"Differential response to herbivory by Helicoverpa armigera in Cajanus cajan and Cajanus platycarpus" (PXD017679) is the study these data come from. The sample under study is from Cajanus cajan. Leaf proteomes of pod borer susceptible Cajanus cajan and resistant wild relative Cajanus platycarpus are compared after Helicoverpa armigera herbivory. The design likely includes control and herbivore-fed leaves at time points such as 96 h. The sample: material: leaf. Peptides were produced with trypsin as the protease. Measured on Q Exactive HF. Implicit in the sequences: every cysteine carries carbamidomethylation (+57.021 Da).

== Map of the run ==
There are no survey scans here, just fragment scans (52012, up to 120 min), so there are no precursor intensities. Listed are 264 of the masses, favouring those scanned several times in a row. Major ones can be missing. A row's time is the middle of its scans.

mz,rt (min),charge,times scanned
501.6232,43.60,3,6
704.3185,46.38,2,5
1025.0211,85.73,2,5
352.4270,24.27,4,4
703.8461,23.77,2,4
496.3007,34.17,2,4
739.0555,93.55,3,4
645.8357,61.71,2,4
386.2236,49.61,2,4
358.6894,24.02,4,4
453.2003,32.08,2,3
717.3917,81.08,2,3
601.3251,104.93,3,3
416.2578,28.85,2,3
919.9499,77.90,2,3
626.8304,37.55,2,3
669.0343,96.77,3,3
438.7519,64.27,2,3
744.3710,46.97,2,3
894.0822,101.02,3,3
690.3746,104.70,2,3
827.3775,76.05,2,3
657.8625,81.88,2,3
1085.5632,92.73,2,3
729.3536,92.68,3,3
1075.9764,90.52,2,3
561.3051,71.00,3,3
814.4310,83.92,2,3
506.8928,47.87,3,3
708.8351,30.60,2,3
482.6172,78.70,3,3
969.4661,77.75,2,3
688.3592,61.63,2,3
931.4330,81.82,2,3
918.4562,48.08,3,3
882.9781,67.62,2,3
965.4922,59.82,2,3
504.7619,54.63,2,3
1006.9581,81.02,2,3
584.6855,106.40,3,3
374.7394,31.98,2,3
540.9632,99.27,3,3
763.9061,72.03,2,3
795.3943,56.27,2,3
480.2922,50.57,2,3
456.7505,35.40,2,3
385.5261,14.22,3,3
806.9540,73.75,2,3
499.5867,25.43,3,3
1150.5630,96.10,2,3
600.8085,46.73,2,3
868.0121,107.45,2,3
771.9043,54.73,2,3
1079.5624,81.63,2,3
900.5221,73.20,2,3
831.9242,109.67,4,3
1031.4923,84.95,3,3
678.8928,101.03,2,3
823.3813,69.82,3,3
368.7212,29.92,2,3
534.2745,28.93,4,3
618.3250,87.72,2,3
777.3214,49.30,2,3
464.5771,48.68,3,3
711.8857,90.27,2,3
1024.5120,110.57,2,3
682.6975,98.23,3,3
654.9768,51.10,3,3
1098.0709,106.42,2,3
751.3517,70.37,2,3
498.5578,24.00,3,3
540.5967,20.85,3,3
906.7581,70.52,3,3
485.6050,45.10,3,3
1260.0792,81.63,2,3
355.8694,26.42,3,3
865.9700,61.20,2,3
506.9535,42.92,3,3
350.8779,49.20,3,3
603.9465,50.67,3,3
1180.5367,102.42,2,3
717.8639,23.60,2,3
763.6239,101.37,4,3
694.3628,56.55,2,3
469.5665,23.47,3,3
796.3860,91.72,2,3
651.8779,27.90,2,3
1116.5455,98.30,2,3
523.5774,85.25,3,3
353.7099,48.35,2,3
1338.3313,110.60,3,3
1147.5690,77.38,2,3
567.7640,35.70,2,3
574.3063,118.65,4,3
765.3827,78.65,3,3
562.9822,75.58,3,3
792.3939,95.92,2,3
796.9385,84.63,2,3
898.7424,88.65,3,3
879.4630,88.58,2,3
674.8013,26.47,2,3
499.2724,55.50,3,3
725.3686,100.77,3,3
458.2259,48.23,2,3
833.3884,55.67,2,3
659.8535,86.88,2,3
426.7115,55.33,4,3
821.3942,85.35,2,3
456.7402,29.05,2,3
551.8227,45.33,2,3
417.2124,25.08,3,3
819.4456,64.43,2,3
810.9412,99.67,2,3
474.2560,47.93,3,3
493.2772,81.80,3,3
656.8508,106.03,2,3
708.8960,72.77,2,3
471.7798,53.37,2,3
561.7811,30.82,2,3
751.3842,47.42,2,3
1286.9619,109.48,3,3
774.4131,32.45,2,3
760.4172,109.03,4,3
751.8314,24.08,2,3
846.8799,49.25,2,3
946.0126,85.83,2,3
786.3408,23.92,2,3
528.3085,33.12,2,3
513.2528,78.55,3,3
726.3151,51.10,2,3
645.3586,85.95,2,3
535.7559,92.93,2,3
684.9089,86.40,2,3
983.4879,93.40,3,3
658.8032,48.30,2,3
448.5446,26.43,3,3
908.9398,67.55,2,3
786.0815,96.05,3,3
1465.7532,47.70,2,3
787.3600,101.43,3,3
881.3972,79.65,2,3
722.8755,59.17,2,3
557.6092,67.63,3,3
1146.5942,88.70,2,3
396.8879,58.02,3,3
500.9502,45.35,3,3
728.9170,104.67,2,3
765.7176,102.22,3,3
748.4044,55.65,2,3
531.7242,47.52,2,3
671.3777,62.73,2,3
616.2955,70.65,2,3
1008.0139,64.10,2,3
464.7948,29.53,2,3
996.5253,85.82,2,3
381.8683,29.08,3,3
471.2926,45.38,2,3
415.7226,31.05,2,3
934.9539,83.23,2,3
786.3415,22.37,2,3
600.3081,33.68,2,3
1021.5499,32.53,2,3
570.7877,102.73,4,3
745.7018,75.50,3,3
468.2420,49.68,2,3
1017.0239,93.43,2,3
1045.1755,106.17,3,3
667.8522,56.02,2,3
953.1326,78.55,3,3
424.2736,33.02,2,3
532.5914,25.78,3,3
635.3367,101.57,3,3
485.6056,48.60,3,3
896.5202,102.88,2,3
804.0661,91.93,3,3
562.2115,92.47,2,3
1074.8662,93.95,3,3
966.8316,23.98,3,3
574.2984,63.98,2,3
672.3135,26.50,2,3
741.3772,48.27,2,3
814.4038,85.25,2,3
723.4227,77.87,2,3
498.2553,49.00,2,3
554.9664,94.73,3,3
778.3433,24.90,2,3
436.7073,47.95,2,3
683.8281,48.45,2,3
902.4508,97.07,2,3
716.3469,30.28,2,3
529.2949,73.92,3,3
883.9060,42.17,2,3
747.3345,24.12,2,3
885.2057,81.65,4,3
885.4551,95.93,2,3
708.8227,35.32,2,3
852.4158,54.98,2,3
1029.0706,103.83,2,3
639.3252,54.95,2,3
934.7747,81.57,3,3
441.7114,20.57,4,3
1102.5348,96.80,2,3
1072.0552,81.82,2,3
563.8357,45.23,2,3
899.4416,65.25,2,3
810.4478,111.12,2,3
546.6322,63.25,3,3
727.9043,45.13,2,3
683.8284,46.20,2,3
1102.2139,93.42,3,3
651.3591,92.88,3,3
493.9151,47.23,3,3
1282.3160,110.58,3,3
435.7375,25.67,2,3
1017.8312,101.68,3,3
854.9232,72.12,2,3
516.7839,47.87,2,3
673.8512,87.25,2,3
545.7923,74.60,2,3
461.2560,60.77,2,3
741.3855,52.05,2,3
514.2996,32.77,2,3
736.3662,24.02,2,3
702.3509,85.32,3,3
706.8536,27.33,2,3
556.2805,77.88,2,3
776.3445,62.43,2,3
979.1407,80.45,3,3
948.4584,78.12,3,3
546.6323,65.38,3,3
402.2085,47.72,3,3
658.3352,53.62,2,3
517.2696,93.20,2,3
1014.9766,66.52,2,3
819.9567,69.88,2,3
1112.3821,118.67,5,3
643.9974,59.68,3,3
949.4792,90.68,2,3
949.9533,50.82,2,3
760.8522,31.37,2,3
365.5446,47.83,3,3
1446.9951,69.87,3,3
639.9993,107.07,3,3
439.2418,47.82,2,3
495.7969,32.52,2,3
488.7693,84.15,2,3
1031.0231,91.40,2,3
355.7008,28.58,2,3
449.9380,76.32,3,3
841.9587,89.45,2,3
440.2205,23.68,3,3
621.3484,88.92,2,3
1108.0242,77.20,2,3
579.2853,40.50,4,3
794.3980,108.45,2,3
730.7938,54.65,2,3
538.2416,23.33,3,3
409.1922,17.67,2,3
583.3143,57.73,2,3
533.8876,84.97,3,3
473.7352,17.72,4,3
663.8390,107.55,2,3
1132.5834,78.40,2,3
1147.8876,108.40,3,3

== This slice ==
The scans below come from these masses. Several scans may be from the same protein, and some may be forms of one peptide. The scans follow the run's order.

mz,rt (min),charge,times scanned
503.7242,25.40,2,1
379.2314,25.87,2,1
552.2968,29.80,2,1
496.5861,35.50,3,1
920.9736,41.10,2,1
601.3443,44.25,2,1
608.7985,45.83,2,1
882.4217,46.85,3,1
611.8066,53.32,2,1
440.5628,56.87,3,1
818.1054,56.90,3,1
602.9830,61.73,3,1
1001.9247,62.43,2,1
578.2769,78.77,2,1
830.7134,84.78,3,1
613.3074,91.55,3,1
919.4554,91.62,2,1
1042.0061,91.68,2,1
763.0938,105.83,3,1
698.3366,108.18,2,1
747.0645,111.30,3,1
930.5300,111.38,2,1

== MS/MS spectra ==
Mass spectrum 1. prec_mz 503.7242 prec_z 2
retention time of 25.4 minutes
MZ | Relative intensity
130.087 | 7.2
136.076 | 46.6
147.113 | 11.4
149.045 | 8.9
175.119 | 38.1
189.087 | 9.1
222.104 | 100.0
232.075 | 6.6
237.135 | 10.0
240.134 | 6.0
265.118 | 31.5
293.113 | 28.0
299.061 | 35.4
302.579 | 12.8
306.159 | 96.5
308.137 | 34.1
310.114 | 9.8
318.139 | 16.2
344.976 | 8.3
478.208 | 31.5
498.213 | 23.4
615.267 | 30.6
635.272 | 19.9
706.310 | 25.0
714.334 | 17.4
Call: YEVHGDMR (prob. 99%)
From: Isopropylmalate dehydrogenase-like domain-containing protein (KK1_037564, A0A151REL2)
Peak identities:
| m/z | ion |
|---|---|
| 175.119 | y(1) |
| 306.159 | y(2) |
| 478.208 | y(4) |
| 615.267 | y(5) |
| 308.137 | y(5)++ |
| 714.334 | y(6) |
| 293.113 | b(2) |
| 265.118 | a(2) |
| 237.135 | int(VH) |
| 310.114 | int(HGD) |
| 136.076 | Imm-Y |

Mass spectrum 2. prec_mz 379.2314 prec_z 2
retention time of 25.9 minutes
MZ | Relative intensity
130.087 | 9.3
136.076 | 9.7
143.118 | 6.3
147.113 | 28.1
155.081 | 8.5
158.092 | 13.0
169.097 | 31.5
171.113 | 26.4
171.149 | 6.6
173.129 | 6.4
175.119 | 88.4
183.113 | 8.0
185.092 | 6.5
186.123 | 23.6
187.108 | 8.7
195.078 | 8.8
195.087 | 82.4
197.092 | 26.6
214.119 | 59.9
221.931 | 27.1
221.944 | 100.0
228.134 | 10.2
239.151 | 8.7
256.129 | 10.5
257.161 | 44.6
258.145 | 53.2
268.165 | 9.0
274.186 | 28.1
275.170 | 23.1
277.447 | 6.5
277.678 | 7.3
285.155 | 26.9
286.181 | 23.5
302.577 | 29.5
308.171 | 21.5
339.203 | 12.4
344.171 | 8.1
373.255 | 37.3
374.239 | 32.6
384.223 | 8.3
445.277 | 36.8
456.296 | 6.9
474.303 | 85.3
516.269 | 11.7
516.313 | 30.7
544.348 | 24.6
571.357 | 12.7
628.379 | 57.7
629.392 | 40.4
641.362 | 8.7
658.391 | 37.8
Call: VNVAVQK (prob. 98%)
From: NADPH--cytochrome P450 reductase (KK1_008496, A0A151TQI8)
Peak identities:
| m/z | ion |
|---|---|
| 147.113 | y(1) |
| 275.170 | y(2) |
| 374.239 | y(3) |
| 445.277 | y(4) |
| 544.348 | y(5) |
| 658.391 | y(6) |
| 214.119 | b(2) |
| 384.223 | b(4) |
| 130.087 | y(1)-NH3 |
| 257.161 | y(2)-H2O |
| 258.145 | y(2)-NH3 |
| 641.362 | y(6)-NH3 |
| 197.092 | b(2)-NH3 |
| 186.123 | a(2) |
| 285.155 | int(NVA) |
Looks chimeric with: GAGPTVVR/2 at m/z 378.72, with y(1) 175.119, y(2) 274.186, y(3) 373.255, y(4) 474.303, y(5) 571.357, y(6) 628.379

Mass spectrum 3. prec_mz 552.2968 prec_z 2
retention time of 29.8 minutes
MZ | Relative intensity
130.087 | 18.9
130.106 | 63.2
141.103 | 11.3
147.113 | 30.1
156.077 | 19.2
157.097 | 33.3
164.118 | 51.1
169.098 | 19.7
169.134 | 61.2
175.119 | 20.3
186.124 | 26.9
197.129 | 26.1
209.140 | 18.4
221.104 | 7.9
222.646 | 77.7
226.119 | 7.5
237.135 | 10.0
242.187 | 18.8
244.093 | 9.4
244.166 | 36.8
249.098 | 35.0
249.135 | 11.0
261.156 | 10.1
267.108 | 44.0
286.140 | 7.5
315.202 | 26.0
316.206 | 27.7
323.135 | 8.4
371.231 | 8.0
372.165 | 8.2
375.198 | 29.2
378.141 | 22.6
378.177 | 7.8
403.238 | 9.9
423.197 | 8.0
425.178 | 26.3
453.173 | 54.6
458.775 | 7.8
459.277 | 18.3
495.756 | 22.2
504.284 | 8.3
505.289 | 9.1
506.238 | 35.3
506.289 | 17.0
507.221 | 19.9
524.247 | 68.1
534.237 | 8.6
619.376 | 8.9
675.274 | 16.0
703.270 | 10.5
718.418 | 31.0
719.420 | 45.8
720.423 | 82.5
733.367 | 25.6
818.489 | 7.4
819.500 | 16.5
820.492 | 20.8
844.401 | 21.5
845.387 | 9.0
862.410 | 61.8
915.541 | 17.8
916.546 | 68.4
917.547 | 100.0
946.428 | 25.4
Call: LKENLMNNK (prob. 98%)
From: Cytokinin-O-glucosyltransferase 2 (KK1_036997, A0A151RGL3)
Peak identities:
| m/z | ion |
|---|---|
| 147.113 | y(1) |
| 261.156 | y(2) |
| 375.198 | y(3) |
| 506.238 | y(4) |
| 733.367 | y(6) |
| 862.410 | y(7) |
| 495.756 | y(8)++ |
| 242.187 | b(2) |
| 371.231 | b(3) |
| 130.087 | y(1)-NH3 |
| 844.401 | y(7)-H2O |
| 845.387 | y(7)-NH3 |
| 423.197 | y(7)-NH3++ |

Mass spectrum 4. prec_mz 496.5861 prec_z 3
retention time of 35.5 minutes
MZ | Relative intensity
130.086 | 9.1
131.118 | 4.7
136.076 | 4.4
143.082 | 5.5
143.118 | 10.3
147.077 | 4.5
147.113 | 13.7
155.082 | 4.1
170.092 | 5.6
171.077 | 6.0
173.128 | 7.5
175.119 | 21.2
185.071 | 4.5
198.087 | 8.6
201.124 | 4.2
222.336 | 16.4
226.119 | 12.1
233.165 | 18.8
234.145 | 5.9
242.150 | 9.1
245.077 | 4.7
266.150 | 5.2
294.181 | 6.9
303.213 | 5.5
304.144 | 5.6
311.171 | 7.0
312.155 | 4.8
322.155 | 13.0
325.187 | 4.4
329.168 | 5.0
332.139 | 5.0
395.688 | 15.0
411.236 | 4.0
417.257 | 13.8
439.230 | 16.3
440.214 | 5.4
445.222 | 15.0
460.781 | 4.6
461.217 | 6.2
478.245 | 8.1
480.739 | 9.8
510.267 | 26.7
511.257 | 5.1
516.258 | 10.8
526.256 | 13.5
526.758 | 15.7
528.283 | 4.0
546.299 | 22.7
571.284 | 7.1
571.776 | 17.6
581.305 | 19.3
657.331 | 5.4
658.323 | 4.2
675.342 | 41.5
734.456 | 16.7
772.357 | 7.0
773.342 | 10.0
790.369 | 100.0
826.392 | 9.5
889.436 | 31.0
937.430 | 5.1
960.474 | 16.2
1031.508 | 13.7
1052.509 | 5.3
Call: unidentified

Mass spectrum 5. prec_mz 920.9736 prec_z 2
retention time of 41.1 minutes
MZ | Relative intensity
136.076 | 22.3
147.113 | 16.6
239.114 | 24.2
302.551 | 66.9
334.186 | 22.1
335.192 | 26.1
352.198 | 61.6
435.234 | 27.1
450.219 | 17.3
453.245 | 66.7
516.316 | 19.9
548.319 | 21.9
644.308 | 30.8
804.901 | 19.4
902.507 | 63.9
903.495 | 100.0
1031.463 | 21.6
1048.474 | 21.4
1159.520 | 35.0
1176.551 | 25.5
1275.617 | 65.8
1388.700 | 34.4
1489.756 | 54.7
Call: TLHTIVQQQENVDSTK (prob. 99%)
From: NADPH--cytochrome P450 reductase (KK1_008496, A0A151TQI8)
Peak identities:
| m/z | ion |
|---|---|
| 147.113 | y(1) |
| 335.192 | y(3) |
| 450.219 | y(4) |
| 1176.551 | y(10) |
| 1275.617 | y(11) |
| 1388.700 | y(12) |
| 1489.756 | y(13) |
| 352.198 | b(3) |
| 453.245 | b(4) |
| 1031.463 | y(9)-NH3 |
| 1159.520 | y(10)-NH3 |
| 804.901 | y(14)-H2O++ |
| 334.186 | b(3)-H2O |
| 435.234 | b(4)-H2O |
| 548.319 | b(5)-H2O |
| 239.114 | int(HT) |

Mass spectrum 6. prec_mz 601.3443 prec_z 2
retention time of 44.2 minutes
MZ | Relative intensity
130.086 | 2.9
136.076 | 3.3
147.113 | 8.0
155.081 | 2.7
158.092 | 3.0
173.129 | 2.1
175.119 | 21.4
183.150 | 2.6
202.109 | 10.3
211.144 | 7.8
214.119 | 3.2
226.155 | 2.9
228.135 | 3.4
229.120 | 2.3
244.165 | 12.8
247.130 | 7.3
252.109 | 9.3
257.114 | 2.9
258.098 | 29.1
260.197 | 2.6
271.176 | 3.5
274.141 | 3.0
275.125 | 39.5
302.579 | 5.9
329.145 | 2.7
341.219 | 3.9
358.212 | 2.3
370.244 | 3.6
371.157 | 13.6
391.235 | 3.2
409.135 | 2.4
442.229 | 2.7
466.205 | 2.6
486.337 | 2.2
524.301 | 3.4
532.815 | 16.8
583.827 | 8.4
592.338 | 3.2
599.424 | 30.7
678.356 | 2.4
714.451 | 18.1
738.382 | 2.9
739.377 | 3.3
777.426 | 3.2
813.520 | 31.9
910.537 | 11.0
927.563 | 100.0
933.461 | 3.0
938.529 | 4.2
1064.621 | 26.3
Call: HHNVDIVVIR (prob. 99%)
From: Isopropylmalate dehydrogenase-like domain-containing protein (KK1_037564, A0A151REL2)
Peak identities:
| m/z | ion |
|---|---|
| 175.119 | y(1) |
| 486.337 | y(4) |
| 599.424 | y(5) |
| 714.451 | y(6) |
| 813.520 | y(7) |
| 927.563 | y(8) |
| 1064.621 | y(9) |
| 532.815 | y(9)++ |
| 275.125 | b(2) |
| 158.092 | y(1)-NH3 |
| 271.176 | y(2)-NH3 |
| 370.244 | y(3)-NH3 |
| 910.537 | y(8)-NH3 |
| 524.301 | y(9)-NH3++ |
| 257.114 | b(2)-H2O |
| 371.157 | b(3)-H2O |
| 247.130 | a(2) |
| 592.338 | p-H2O++ |
| 214.119 | int(NV) |
| 229.120 | int(DI) |
| 252.109 | int(HN) |
| 329.145 | int(NVD) |
| 442.229 | int(NVDI) |
| 466.205 | int(HNVD) |

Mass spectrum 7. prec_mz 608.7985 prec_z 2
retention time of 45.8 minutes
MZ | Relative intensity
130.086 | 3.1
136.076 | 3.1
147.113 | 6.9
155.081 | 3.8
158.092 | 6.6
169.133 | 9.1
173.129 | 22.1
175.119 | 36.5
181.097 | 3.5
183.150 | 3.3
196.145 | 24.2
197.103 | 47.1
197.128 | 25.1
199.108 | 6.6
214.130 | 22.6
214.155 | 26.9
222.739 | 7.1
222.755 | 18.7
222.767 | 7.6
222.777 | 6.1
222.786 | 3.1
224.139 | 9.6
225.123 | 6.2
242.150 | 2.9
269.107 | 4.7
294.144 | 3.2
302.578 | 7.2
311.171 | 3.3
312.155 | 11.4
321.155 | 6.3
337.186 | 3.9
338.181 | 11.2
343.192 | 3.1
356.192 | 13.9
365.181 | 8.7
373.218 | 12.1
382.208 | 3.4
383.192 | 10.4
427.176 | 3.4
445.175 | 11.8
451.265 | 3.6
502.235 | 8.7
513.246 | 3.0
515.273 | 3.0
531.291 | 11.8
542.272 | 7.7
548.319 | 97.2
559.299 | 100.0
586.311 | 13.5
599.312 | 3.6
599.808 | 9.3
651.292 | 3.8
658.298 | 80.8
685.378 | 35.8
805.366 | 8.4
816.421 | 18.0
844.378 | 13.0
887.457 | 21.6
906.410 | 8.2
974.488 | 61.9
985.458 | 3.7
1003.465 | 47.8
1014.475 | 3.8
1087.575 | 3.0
Call: GRPTMDWPTR (prob. 99%)
From: non-specific serine/threonine protein kinase (KK1_013294, A0A151TIW5)
Peak identities:
| m/z | ion |
|---|---|
| 175.119 | y(1) |
| 373.218 | y(3) |
| 559.299 | y(4) |
| 805.366 | y(6) |
| 906.410 | y(7) |
| 1003.465 | y(8) |
| 502.235 | y(8)++ |
| 214.130 | b(2) |
| 658.298 | b(6) |
| 844.378 | b(7) |
| 158.092 | y(1)-NH3 |
| 356.192 | y(3)-NH3 |
| 542.272 | y(4)-NH3 |
| 985.458 | y(8)-H2O |
| 197.103 | b(2)-NH3 |
| 181.097 | int(PT-H2O) |
| 199.108 | int(PT) |
| 445.175 | int(PTMD) |
Looks chimeric with: QLSAMHPIYR/2 at m/z 608.32, with b(2) 242.150, y(2) 338.181, y(3) 451.265, y(4) 548.319, y(5) 685.378, y(6) 816.421, y(7) 887.457, y(8) 974.488, y(9) 1087.575

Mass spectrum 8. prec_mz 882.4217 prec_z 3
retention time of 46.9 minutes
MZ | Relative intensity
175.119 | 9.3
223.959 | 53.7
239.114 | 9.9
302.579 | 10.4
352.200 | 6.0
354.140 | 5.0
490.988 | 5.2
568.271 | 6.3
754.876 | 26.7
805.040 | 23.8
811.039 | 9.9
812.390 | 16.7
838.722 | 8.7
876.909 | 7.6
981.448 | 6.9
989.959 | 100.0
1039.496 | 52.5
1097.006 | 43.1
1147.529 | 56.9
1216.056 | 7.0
Call: LTHTDVPEEDRYGNATVVENTER (prob. 90%)
From: Activator of 90 kDa heat shock protein ATPase isogeny 1 (KK1_009845, A0A151TU91)
Peak identities:
| m/z | ion |
|---|---|
| 175.119 | y(1) |
| 754.876 | y(13)++ |
| 812.390 | y(14)++ |
| 876.909 | y(15)++ |
| 989.959 | y(17)++ |
| 1039.496 | y(18)++ |
| 1097.006 | y(19)++ |
| 1147.529 | y(20)++ |
| 1216.056 | y(21)++ |
| 811.039 | y(21)+++ |
| 352.200 | b(3) |
| 568.271 | b(5) |
| 981.448 | y(17)-NH3++ |
| 239.114 | int(TH) |
| 354.140 | int(HTD) |

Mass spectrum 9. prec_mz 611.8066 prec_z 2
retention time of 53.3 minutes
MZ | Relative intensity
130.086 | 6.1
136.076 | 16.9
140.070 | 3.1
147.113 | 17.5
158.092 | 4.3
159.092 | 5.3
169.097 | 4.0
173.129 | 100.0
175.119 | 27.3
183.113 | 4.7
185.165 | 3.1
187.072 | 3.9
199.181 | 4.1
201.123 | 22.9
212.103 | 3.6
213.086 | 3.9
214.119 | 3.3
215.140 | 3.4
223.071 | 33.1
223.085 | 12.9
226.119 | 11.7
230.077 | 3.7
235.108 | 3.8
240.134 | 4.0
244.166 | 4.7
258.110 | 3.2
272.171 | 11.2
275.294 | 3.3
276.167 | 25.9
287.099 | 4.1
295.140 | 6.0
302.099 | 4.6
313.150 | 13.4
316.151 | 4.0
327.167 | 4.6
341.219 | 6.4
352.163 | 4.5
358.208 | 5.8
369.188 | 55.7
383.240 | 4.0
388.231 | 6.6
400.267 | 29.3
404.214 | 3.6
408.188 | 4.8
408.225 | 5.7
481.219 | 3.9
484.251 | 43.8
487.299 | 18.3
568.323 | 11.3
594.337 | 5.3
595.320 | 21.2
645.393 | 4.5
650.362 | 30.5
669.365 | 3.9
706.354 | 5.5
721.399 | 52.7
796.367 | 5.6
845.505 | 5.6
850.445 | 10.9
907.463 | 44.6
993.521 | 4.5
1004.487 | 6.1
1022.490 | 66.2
Call: SLDGEAYVNVR (prob. 99%)
From: Activator of 90 kDa heat shock protein ATPase isogeny 1 (KK1_009845, A0A151TU91)
Peak identities:
| m/z | ion |
|---|---|
| 175.119 | y(1) |
| 388.231 | y(3) |
| 487.299 | y(4) |
| 650.362 | y(5) |
| 721.399 | y(6) |
| 850.445 | y(7) |
| 907.463 | y(8) |
| 1022.490 | y(9) |
| 201.123 | b(2) |
| 316.151 | b(3) |
| 158.092 | y(1)-NH3 |
| 1004.487 | y(9)-H2O |
| 183.113 | b(2)-H2O |
| 173.129 | a(2) |
| 187.072 | int(GE) |
| 214.119 | int(VN) |
| 235.108 | int(AY) |
| 258.110 | int(GEA) |
| 302.099 | int(DGE) |
| 136.076 | Imm-Y |

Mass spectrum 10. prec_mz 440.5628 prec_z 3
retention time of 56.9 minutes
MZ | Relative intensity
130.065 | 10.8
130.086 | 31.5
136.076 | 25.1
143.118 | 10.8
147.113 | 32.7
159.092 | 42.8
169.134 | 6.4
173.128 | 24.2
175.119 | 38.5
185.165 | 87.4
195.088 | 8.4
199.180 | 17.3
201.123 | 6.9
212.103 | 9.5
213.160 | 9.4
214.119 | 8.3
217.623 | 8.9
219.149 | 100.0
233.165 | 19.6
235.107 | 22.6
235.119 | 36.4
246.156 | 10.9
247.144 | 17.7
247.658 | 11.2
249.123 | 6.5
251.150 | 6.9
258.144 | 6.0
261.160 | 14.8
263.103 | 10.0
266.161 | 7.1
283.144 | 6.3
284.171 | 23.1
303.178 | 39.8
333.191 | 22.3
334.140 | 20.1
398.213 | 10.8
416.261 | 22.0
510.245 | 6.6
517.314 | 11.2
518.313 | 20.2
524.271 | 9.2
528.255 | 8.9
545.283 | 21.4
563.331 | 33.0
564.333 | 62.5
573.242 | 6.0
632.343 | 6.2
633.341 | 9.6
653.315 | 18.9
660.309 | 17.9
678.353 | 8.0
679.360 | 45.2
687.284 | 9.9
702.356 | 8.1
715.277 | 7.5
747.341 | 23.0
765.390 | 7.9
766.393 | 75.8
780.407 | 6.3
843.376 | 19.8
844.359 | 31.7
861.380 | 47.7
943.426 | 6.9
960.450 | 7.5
Call: VIFVNSDFNHK (prob. 99%)
From: Cytokinin-O-glucosyltransferase 2 (KK1_036997, A0A151RGL3)
Peak identities:
| m/z | ion |
|---|---|
| 147.113 | y(1) |
| 284.171 | y(2) |
| 398.213 | y(3) |
| 545.283 | y(4) |
| 660.309 | y(5) |
| 747.341 | y(6) |
| 861.380 | y(7) |
| 960.450 | y(8) |
| 213.160 | b(2) |
| 130.086 | y(1)-NH3 |
| 266.161 | y(2)-H2O |
| 528.255 | y(4)-NH3 |
| 843.376 | y(7)-H2O |
| 844.359 | y(7)-NH3 |
| 943.426 | y(8)-NH3 |
| 185.165 | a(2) |

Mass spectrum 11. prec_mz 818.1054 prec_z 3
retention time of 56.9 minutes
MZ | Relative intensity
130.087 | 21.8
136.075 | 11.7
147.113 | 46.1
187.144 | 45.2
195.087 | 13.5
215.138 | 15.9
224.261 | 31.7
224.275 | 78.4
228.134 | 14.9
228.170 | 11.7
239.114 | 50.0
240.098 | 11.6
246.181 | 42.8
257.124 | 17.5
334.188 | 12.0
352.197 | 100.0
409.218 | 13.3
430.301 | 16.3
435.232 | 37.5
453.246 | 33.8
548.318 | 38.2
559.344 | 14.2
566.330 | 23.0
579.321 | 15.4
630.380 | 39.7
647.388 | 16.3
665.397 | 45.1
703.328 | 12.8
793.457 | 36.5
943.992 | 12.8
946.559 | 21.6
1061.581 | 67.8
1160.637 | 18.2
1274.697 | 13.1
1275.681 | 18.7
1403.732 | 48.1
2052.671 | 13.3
Against scan 5, this peptide measures about 611.36 Da heavier. Recurring here: scan 5's b(3), b(4) and y(1). Shifted by that mass: that scan's y(3) to 946.559 (y(9) here), y(4) to 1061.581 (y(10) here).
Call: TLHTIVQQQENVDSTKAEAIVK (prob. 99%)
From: NADPH--cytochrome P450 reductase (KK1_008496, A0A151TQI8)
Peak identities:
| m/z | ion |
|---|---|
| 147.113 | y(1) |
| 246.181 | y(2) |
| 430.301 | y(4) |
| 559.344 | y(5) |
| 630.380 | y(6) |
| 946.559 | y(9) |
| 1061.581 | y(10) |
| 1274.697 | y(12) |
| 1403.732 | y(13) |
| 943.992 | y(17)++ |
| 215.138 | b(2) |
| 352.197 | b(3) |
| 453.246 | b(4) |
| 566.330 | b(5) |
| 665.397 | b(6) |
| 793.457 | b(7) |
| 130.087 | y(1)-NH3 |
| 228.170 | y(2)-H2O |
| 334.188 | b(3)-H2O |
| 435.232 | b(4)-H2O |
| 548.318 | b(5)-H2O |
| 647.388 | b(6)-H2O |
| 187.144 | a(2) |
| 228.134 | int(VQ) |
| 239.114 | int(HT) |
| 257.124 | int(QQ) |

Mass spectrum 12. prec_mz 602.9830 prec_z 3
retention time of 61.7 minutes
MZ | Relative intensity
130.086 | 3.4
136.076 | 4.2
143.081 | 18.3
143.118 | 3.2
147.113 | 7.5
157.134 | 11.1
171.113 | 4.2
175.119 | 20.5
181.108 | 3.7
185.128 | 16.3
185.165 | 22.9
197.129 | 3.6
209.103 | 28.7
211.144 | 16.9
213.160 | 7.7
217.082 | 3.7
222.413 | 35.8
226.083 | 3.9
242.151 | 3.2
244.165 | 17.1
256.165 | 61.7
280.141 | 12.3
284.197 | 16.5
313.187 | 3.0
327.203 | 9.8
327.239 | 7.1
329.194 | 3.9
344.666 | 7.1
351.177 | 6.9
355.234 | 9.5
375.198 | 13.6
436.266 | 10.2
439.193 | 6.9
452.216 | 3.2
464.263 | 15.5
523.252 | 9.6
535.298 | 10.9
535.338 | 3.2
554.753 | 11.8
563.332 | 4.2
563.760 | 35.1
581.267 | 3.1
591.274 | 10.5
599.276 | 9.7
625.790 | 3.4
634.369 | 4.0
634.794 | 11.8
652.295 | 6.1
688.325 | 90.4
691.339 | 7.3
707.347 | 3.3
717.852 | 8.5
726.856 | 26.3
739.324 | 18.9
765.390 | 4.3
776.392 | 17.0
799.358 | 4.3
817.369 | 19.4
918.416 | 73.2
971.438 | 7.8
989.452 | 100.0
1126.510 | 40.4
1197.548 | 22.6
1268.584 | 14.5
Call: AALVALAAHATEPSEAER (prob. 99%)
From: NADPH--cytochrome P450 reductase (KK1_008496, A0A151TQI8)
Peak identities:
| m/z | ion |
|---|---|
| 175.119 | y(1) |
| 375.198 | y(3) |
| 591.274 | y(5) |
| 688.325 | y(6) |
| 344.666 | y(6)++ |
| 817.369 | y(7) |
| 918.416 | y(8) |
| 989.452 | y(9) |
| 1126.510 | y(10) |
| 563.760 | y(10)++ |
| 1197.548 | y(11) |
| 599.276 | y(11)++ |
| 1268.584 | y(12) |
| 634.794 | y(12)++ |
| 691.339 | y(13)++ |
| 726.856 | y(14)++ |
| 776.392 | y(15)++ |
| 143.081 | b(2) |
| 256.165 | b(3) |
| 355.234 | b(4) |
| 799.358 | y(7)-H2O |
| 971.438 | y(9)-H2O |
| 554.753 | y(10)-H2O++ |
| 625.790 | y(12)-H2O++ |
| 717.852 | y(14)-H2O++ |
| 327.239 | a(4) |
| 143.118 | int(VA-CO) |
| 157.134 | int(AL-CO) |
| 171.113 | int(VA) |
| 181.108 | int(AH-CO) |
| 185.128 | int(AL) |
| 185.165 | int(LV-CO) |
| 209.103 | int(AH) |
| 213.160 | int(LV) |
| 217.082 | int(SE) |
| 280.141 | int(AAH) |
| 284.197 | int(ALV) |
| 327.203 | int(ALAA) |
| 351.177 | int(AAHA) |
| 439.193 | int(HATE) |

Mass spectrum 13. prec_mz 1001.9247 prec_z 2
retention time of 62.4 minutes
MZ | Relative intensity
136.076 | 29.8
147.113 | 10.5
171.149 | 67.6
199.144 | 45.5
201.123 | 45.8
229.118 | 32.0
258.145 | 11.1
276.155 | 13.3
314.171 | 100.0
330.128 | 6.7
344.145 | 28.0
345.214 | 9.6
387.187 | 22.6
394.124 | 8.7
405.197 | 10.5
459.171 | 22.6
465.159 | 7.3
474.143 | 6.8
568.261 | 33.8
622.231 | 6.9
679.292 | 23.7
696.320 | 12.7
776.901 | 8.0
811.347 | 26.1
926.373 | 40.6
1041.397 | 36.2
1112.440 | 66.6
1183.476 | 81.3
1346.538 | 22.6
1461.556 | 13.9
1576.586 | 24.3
Call: no confident match

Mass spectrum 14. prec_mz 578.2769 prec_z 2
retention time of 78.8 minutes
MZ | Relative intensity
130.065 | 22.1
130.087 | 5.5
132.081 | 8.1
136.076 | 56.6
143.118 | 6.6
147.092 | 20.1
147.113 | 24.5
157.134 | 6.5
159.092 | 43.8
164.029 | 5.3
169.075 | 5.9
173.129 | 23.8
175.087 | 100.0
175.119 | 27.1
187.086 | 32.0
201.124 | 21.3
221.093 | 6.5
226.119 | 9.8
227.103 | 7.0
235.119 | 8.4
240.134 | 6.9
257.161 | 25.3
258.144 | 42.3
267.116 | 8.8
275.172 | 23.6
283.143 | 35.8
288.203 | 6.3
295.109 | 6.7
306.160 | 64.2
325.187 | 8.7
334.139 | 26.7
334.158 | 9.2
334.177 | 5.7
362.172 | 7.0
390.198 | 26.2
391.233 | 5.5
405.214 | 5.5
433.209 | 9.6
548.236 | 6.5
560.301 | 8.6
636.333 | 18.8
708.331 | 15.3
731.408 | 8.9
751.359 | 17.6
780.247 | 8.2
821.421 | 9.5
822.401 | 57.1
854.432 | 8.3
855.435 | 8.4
Call: FWADFVDQK (prob. 99%)
From: Glutathione S-transferase (KK1_019731, A0A151TDL0)
Peak identities:
| m/z | ion |
|---|---|
| 147.113 | y(1) |
| 275.172 | y(2) |
| 390.198 | y(3) |
| 636.333 | y(5) |
| 751.359 | y(6) |
| 822.401 | y(7) |
| 334.158 | b(2) |
| 130.087 | y(1)-NH3 |
| 257.161 | y(2)-H2O |
| 258.144 | y(2)-NH3 |
| 306.160 | a(2) |
| 334.139 | int(ADF) |
| 362.172 | int(DFV) |
| 433.209 | int(ADFV) |
| 159.092 | Imm-W |

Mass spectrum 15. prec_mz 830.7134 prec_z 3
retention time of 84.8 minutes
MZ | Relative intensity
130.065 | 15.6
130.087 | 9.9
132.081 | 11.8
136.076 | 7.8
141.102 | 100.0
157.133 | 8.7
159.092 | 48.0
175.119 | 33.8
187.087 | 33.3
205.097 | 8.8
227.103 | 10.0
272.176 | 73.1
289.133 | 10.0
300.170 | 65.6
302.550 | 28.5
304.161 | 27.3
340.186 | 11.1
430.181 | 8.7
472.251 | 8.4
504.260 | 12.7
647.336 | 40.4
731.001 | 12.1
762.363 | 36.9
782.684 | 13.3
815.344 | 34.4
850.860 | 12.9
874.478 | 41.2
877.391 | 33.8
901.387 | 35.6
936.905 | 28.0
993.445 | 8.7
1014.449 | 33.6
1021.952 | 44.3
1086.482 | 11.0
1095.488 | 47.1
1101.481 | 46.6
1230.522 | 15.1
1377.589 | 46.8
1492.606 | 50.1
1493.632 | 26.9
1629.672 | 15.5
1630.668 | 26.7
Call: no reliable match
Some peaks fit a peptide that may have been co-isolated: IWFGIATAHDFESHDDITEER/3 at m/z 830.39, with y(1) 175.119, b(2) 300.170, y(2) 304.161, b(4) 504.260, y(5) 647.336, y(6) 762.363, y(7) 877.391, y(8) 1014.449, y(9) 1101.481, y(10) 1230.522, y(11) 1377.589, y(13) 1629.672

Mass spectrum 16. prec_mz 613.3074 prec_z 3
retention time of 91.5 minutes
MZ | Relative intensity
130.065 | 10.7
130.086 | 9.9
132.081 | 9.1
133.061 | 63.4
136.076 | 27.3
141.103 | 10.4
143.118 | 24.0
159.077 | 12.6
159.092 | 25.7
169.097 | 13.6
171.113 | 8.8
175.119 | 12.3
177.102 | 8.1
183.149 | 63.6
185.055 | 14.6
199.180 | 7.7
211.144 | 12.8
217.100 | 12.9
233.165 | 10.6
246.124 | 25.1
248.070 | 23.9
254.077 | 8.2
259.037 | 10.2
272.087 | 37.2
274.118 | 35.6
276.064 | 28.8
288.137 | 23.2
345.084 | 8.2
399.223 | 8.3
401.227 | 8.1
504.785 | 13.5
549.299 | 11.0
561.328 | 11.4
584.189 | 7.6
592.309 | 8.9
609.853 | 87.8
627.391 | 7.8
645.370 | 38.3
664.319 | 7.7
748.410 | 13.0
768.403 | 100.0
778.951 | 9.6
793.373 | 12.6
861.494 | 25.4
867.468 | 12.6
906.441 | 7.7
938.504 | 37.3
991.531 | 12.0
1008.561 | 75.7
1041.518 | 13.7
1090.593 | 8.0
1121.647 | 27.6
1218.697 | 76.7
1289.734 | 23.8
Call: DCSWAPIFIRPSNFK (prob. 99%)
From: NADPH--cytochrome P450 reductase (KK1_008496, A0A151TQI8)
Peak identities:
| m/z | ion |
|---|---|
| 592.309 | y(5) |
| 748.410 | y(6) |
| 861.494 | y(7) |
| 1008.561 | y(8) |
| 504.785 | y(8)++ |
| 1121.647 | y(9) |
| 561.328 | y(9)++ |
| 1218.697 | y(10) |
| 609.853 | y(10)++ |
| 1289.734 | y(11) |
| 645.370 | y(11)++ |
| 276.064 | b(2) |
| 130.086 | y(1)-NH3 |
| 991.531 | y(8)-NH3 |
| 345.084 | b(3)-H2O |
| 248.070 | a(2) |
| 141.103 | int(AP-CO) |
| 169.097 | int(AP) |
| 183.149 | int(PI-CO) |
| 211.144 | int(PI) |
| 246.124 | int(SW-CO) |
| 274.118 | int(SW) |
| 159.092 | Imm-W |

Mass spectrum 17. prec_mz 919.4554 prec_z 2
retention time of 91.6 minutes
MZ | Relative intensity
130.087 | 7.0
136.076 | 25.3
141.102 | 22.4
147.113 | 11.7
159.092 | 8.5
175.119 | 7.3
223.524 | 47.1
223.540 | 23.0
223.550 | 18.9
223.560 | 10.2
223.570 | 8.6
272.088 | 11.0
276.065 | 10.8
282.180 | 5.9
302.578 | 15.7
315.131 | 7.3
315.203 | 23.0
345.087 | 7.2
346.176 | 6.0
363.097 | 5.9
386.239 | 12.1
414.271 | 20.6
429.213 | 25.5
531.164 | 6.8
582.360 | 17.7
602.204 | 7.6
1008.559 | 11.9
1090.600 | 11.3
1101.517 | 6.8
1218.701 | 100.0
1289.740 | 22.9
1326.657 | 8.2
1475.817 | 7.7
The same neutral mass as scan 16, at another charge and at about the same time. Shared peaks include scan 16's b(2), y(8), y(10) and y(11).
Call: DCSWAPIFIRPSNFK (prob. 90%)
From: NADPH--cytochrome P450 reductase (KK1_008496, A0A151TQI8)
Peak identities:
| m/z | ion |
|---|---|
| 147.113 | y(1) |
| 1008.559 | y(8) |
| 1218.701 | y(10) |
| 1289.740 | y(11) |
| 1475.817 | y(12) |
| 276.065 | b(2) |
| 363.097 | b(3) |
| 130.087 | y(1)-NH3 |
| 345.087 | b(3)-H2O |
| 531.164 | b(4)-H2O |
| 602.204 | b(5)-H2O |
| 282.180 | int(API) |
| 159.092 | Imm-W |

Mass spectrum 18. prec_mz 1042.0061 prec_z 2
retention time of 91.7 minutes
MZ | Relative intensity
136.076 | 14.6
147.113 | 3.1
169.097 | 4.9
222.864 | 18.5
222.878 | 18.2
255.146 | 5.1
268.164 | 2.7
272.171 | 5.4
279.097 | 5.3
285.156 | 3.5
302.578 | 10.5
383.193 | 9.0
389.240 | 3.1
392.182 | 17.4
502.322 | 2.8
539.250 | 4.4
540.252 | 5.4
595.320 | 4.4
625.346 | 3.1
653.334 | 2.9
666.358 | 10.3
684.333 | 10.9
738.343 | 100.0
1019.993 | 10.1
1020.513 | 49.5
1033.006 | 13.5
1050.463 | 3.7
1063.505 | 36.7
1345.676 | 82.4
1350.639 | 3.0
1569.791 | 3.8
Call: no peptide assigned

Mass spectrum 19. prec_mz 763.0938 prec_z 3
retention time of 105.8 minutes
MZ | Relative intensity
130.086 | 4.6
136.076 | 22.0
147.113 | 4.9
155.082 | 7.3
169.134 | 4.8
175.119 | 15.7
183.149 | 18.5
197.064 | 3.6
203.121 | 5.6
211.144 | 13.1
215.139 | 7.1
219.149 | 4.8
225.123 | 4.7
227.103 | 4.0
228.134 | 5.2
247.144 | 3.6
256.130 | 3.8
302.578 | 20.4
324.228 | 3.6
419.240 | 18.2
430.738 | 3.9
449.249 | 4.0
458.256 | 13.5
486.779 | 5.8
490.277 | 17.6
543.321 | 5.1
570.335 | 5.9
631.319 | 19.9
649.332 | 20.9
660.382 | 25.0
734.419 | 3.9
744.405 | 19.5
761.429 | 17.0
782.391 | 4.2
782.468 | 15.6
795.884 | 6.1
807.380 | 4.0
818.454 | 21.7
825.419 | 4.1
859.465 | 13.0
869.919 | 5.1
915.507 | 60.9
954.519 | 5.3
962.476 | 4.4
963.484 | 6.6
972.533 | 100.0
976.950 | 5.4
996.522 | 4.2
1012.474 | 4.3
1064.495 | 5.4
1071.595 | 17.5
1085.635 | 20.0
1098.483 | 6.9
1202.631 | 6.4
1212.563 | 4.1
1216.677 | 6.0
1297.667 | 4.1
Call: LPVDHSIPIIMVGPGTGLAPFR (prob. 99%)
From: NADPH--cytochrome P450 reductase (KK1_008496, A0A151TQI8)
Peak identities:
| m/z | ion |
|---|---|
| 175.119 | y(1) |
| 419.240 | y(3) |
| 490.277 | y(4) |
| 660.382 | y(6) |
| 761.429 | y(7) |
| 818.454 | y(8) |
| 915.507 | y(9) |
| 458.256 | y(9)++ |
| 1071.595 | y(11) |
| 1202.631 | y(12) |
| 211.144 | b(2) |
| 649.332 | b(6) |
| 859.465 | b(8) |
| 486.779 | b(9)++ |
| 1085.635 | b(10) |
| 543.321 | b(10)++ |
| 1216.677 | b(11) |
| 449.249 | y(9)-H2O++ |
| 954.519 | y(10)-H2O |
| 631.319 | b(6)-H2O |
| 744.405 | b(7)-H2O |
| 183.149 | a(2) |
| 155.082 | int(GP) |
| 256.130 | int(PGT) |
| 324.228 | int(IPI) |

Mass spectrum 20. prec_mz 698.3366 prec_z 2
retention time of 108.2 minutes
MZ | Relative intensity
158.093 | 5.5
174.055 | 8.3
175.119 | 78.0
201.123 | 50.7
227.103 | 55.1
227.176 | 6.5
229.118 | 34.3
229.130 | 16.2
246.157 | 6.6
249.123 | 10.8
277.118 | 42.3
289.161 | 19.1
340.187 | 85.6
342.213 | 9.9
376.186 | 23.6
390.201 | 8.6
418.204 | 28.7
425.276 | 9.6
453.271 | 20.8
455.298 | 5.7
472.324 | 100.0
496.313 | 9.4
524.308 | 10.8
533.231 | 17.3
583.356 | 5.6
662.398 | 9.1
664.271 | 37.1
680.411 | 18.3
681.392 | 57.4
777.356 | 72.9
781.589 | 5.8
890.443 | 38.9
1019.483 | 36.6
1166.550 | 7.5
Call: DLFEILMDENR with an M+1 precursor (prob. 99%)
From: Activator of 90 kDa heat shock protein ATPase isogeny 1 (KK1_009845, A0A151TU91)
Peak identities:
| m/z | ion |
|---|---|
| 175.119 | y(1) |
| 289.161 | y(2) |
| 418.204 | y(3) |
| 533.231 | y(4) |
| 664.271 | y(5) |
| 777.356 | y(6) |
| 890.443 | y(7) |
| 1019.483 | y(8) |
| 1166.550 | y(9) |
| 229.118 | b(2) |
| 376.186 | b(3) |
| 158.093 | y(1)-NH3 |
| 201.123 | a(2) |
| 227.176 | int(IL) |
| 249.123 | int(FE-CO) |
| 277.118 | int(FE) |
| 390.201 | int(LFE) |

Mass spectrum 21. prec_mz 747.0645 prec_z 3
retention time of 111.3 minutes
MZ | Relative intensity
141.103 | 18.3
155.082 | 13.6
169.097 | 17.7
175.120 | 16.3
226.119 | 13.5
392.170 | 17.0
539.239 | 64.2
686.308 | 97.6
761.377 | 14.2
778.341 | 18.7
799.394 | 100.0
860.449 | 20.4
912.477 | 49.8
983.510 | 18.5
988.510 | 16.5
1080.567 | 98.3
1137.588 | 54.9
Call: FALKEDGVQLGPAILFFGCR with an M+1 precursor (prob. 99%)
From: NADPH--cytochrome P450 reductase (KK1_008496, A0A151TQI8)
Peak identities:
| m/z | ion |
|---|---|
| 175.120 | y(1) |
| 392.170 | y(3) |
| 539.239 | y(4) |
| 686.308 | y(5) |
| 799.394 | y(6) |
| 912.477 | y(7) |
| 983.510 | y(8) |
| 1080.567 | y(9) |
| 1137.588 | y(10) |
| 761.377 | b(7) |
| 860.449 | b(8) |
| 988.510 | b(9) |
| 141.103 | int(PA-CO) |
| 155.082 | int(GP) |
| 169.097 | int(PA) |
| 226.119 | int(GPA) |

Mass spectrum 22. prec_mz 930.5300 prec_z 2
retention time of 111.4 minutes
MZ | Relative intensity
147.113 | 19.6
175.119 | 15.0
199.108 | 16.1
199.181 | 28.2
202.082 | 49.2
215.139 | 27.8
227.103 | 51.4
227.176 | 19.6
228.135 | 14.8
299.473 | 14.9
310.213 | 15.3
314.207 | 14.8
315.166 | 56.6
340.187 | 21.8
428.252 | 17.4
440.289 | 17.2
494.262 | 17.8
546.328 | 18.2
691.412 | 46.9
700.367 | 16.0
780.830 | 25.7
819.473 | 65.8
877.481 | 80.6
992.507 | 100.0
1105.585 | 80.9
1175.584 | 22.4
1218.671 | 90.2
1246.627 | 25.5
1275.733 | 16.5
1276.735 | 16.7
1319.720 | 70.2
Call: LLSNLTLLDGEGNLFLK (prob. 99%)
From: Activator of 90 kDa heat shock protein ATPase isogeny 1 (KK1_009845, A0A151TU91)
Peak identities:
| m/z | ion |
|---|---|
| 147.113 | y(1) |
| 691.412 | y(6) |
| 877.481 | y(8) |
| 992.507 | y(9) |
| 1105.585 | y(10) |
| 1218.671 | y(11) |
| 1319.720 | y(12) |
| 227.176 | b(2) |
| 314.207 | b(3) |
| 428.252 | b(4) |
| 199.181 | a(2) |
| 202.082 | int(SN) |
| 215.139 | int(LT) |
| 228.135 | int(NL) |
| 315.166 | int(LSN) |

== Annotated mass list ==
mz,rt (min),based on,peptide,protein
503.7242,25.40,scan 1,YEVHGDMR,Isopropylmalate dehydrogenase-like domain-containing protein (A0A151REL2)
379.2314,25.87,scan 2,VNVAVQK,NADPH--cytochrome P450 reductase (A0A151TQI8)
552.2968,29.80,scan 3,LKENLMNNK,Cytokinin-O-glucosyltransferase 2 (A0A151RGL3)
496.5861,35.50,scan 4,unknown,-
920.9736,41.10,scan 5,TLHTIVQQQENVDSTK,NADPH--cytochrome P450 reductase (A0A151TQI8)
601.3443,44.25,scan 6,HHNVDIVVIR,Isopropylmalate dehydrogenase-like domain-containing protein (A0A151REL2)
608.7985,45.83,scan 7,GRPTMDWPTR,non-specific serine/threonine protein kinase (A0A151TIW5)
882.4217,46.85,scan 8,LTHTDVPEEDRYGNATVVENTER,Activator of 90 kDa heat shock protein ATPase isogeny 1 (A0A151TU91)
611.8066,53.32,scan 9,SLDGEAYVNVR,Activator of 90 kDa heat shock protein ATPase isogeny 1 (A0A151TU91)
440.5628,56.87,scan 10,VIFVNSDFNHK,Cytokinin-O-glucosyltransferase 2 (A0A151RGL3)
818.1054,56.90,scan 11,TLHTIVQQQENVDSTKAEAIVK,NADPH--cytochrome P450 reductase (A0A151TQI8)
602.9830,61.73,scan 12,AALVALAAHATEPSEAER,NADPH--cytochrome P450 reductase (A0A151TQI8)
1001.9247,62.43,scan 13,unknown,-
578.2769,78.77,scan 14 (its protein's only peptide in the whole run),FWADFVDQK,Glutathione S-transferase (A0A151TDL0) (rests on one peptide)
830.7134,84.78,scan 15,unknown,-
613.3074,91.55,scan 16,DCSWAPIFIRPSNFK,NADPH--cytochrome P450 reductase (A0A151TQI8)
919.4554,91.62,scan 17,DCSWAPIFIRPSNFK,NADPH--cytochrome P450 reductase (A0A151TQI8)
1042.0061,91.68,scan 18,unknown,-
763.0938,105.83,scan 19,LPVDHSIPIIMVGPGTGLAPFR,NADPH--cytochrome P450 reductase (A0A151TQI8)
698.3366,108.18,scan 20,DLFEILMDENR with an M+1 precursor,Activator of 90 kDa heat shock protein ATPase isogeny 1 (A0A151TU91)
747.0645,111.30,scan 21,FALKEDGVQLGPAILFFGCR with an M+1 precursor,NADPH--cytochrome P450 reductase (A0A151TQI8)
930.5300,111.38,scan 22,LLSNLTLLDGEGNLFLK,Activator of 90 kDa heat shock protein ATPase isogeny 1 (A0A151TU91)

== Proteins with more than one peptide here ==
- Scans 1 and 6: 2 peptides of Isopropylmalate dehydrogenase-like domain-containing protein (KK1_037564, A0A151REL2). These scans cover residues 54-61 and 120-129 of its 349 residues.
- Scans 2, 5, 11, 12, 16, 17, 19 and 21: 7 peptides of NADPH--cytochrome P450 reductase (KK1_008496, A0A151TQI8). These scans cover residues 294-300, 400-417, 520-556, 563-582 and 657-678 of its 691 residues.
- Scans 3 and 10: 2 peptides of Cytokinin-O-glucosyltransferase 2 (KK1_036997, A0A151RGL3). These scans cover residues 34-44 and 422-430 of its 446 residues.
- Scans 8, 9, 20 and 22: 4 peptides of Activator of 90 kDa heat shock protein ATPase isogeny 1 (KK1_009845, A0A151TU91). These scans cover residues 43-59, 65-75, 127-137 and 209-231 of its 249 residues.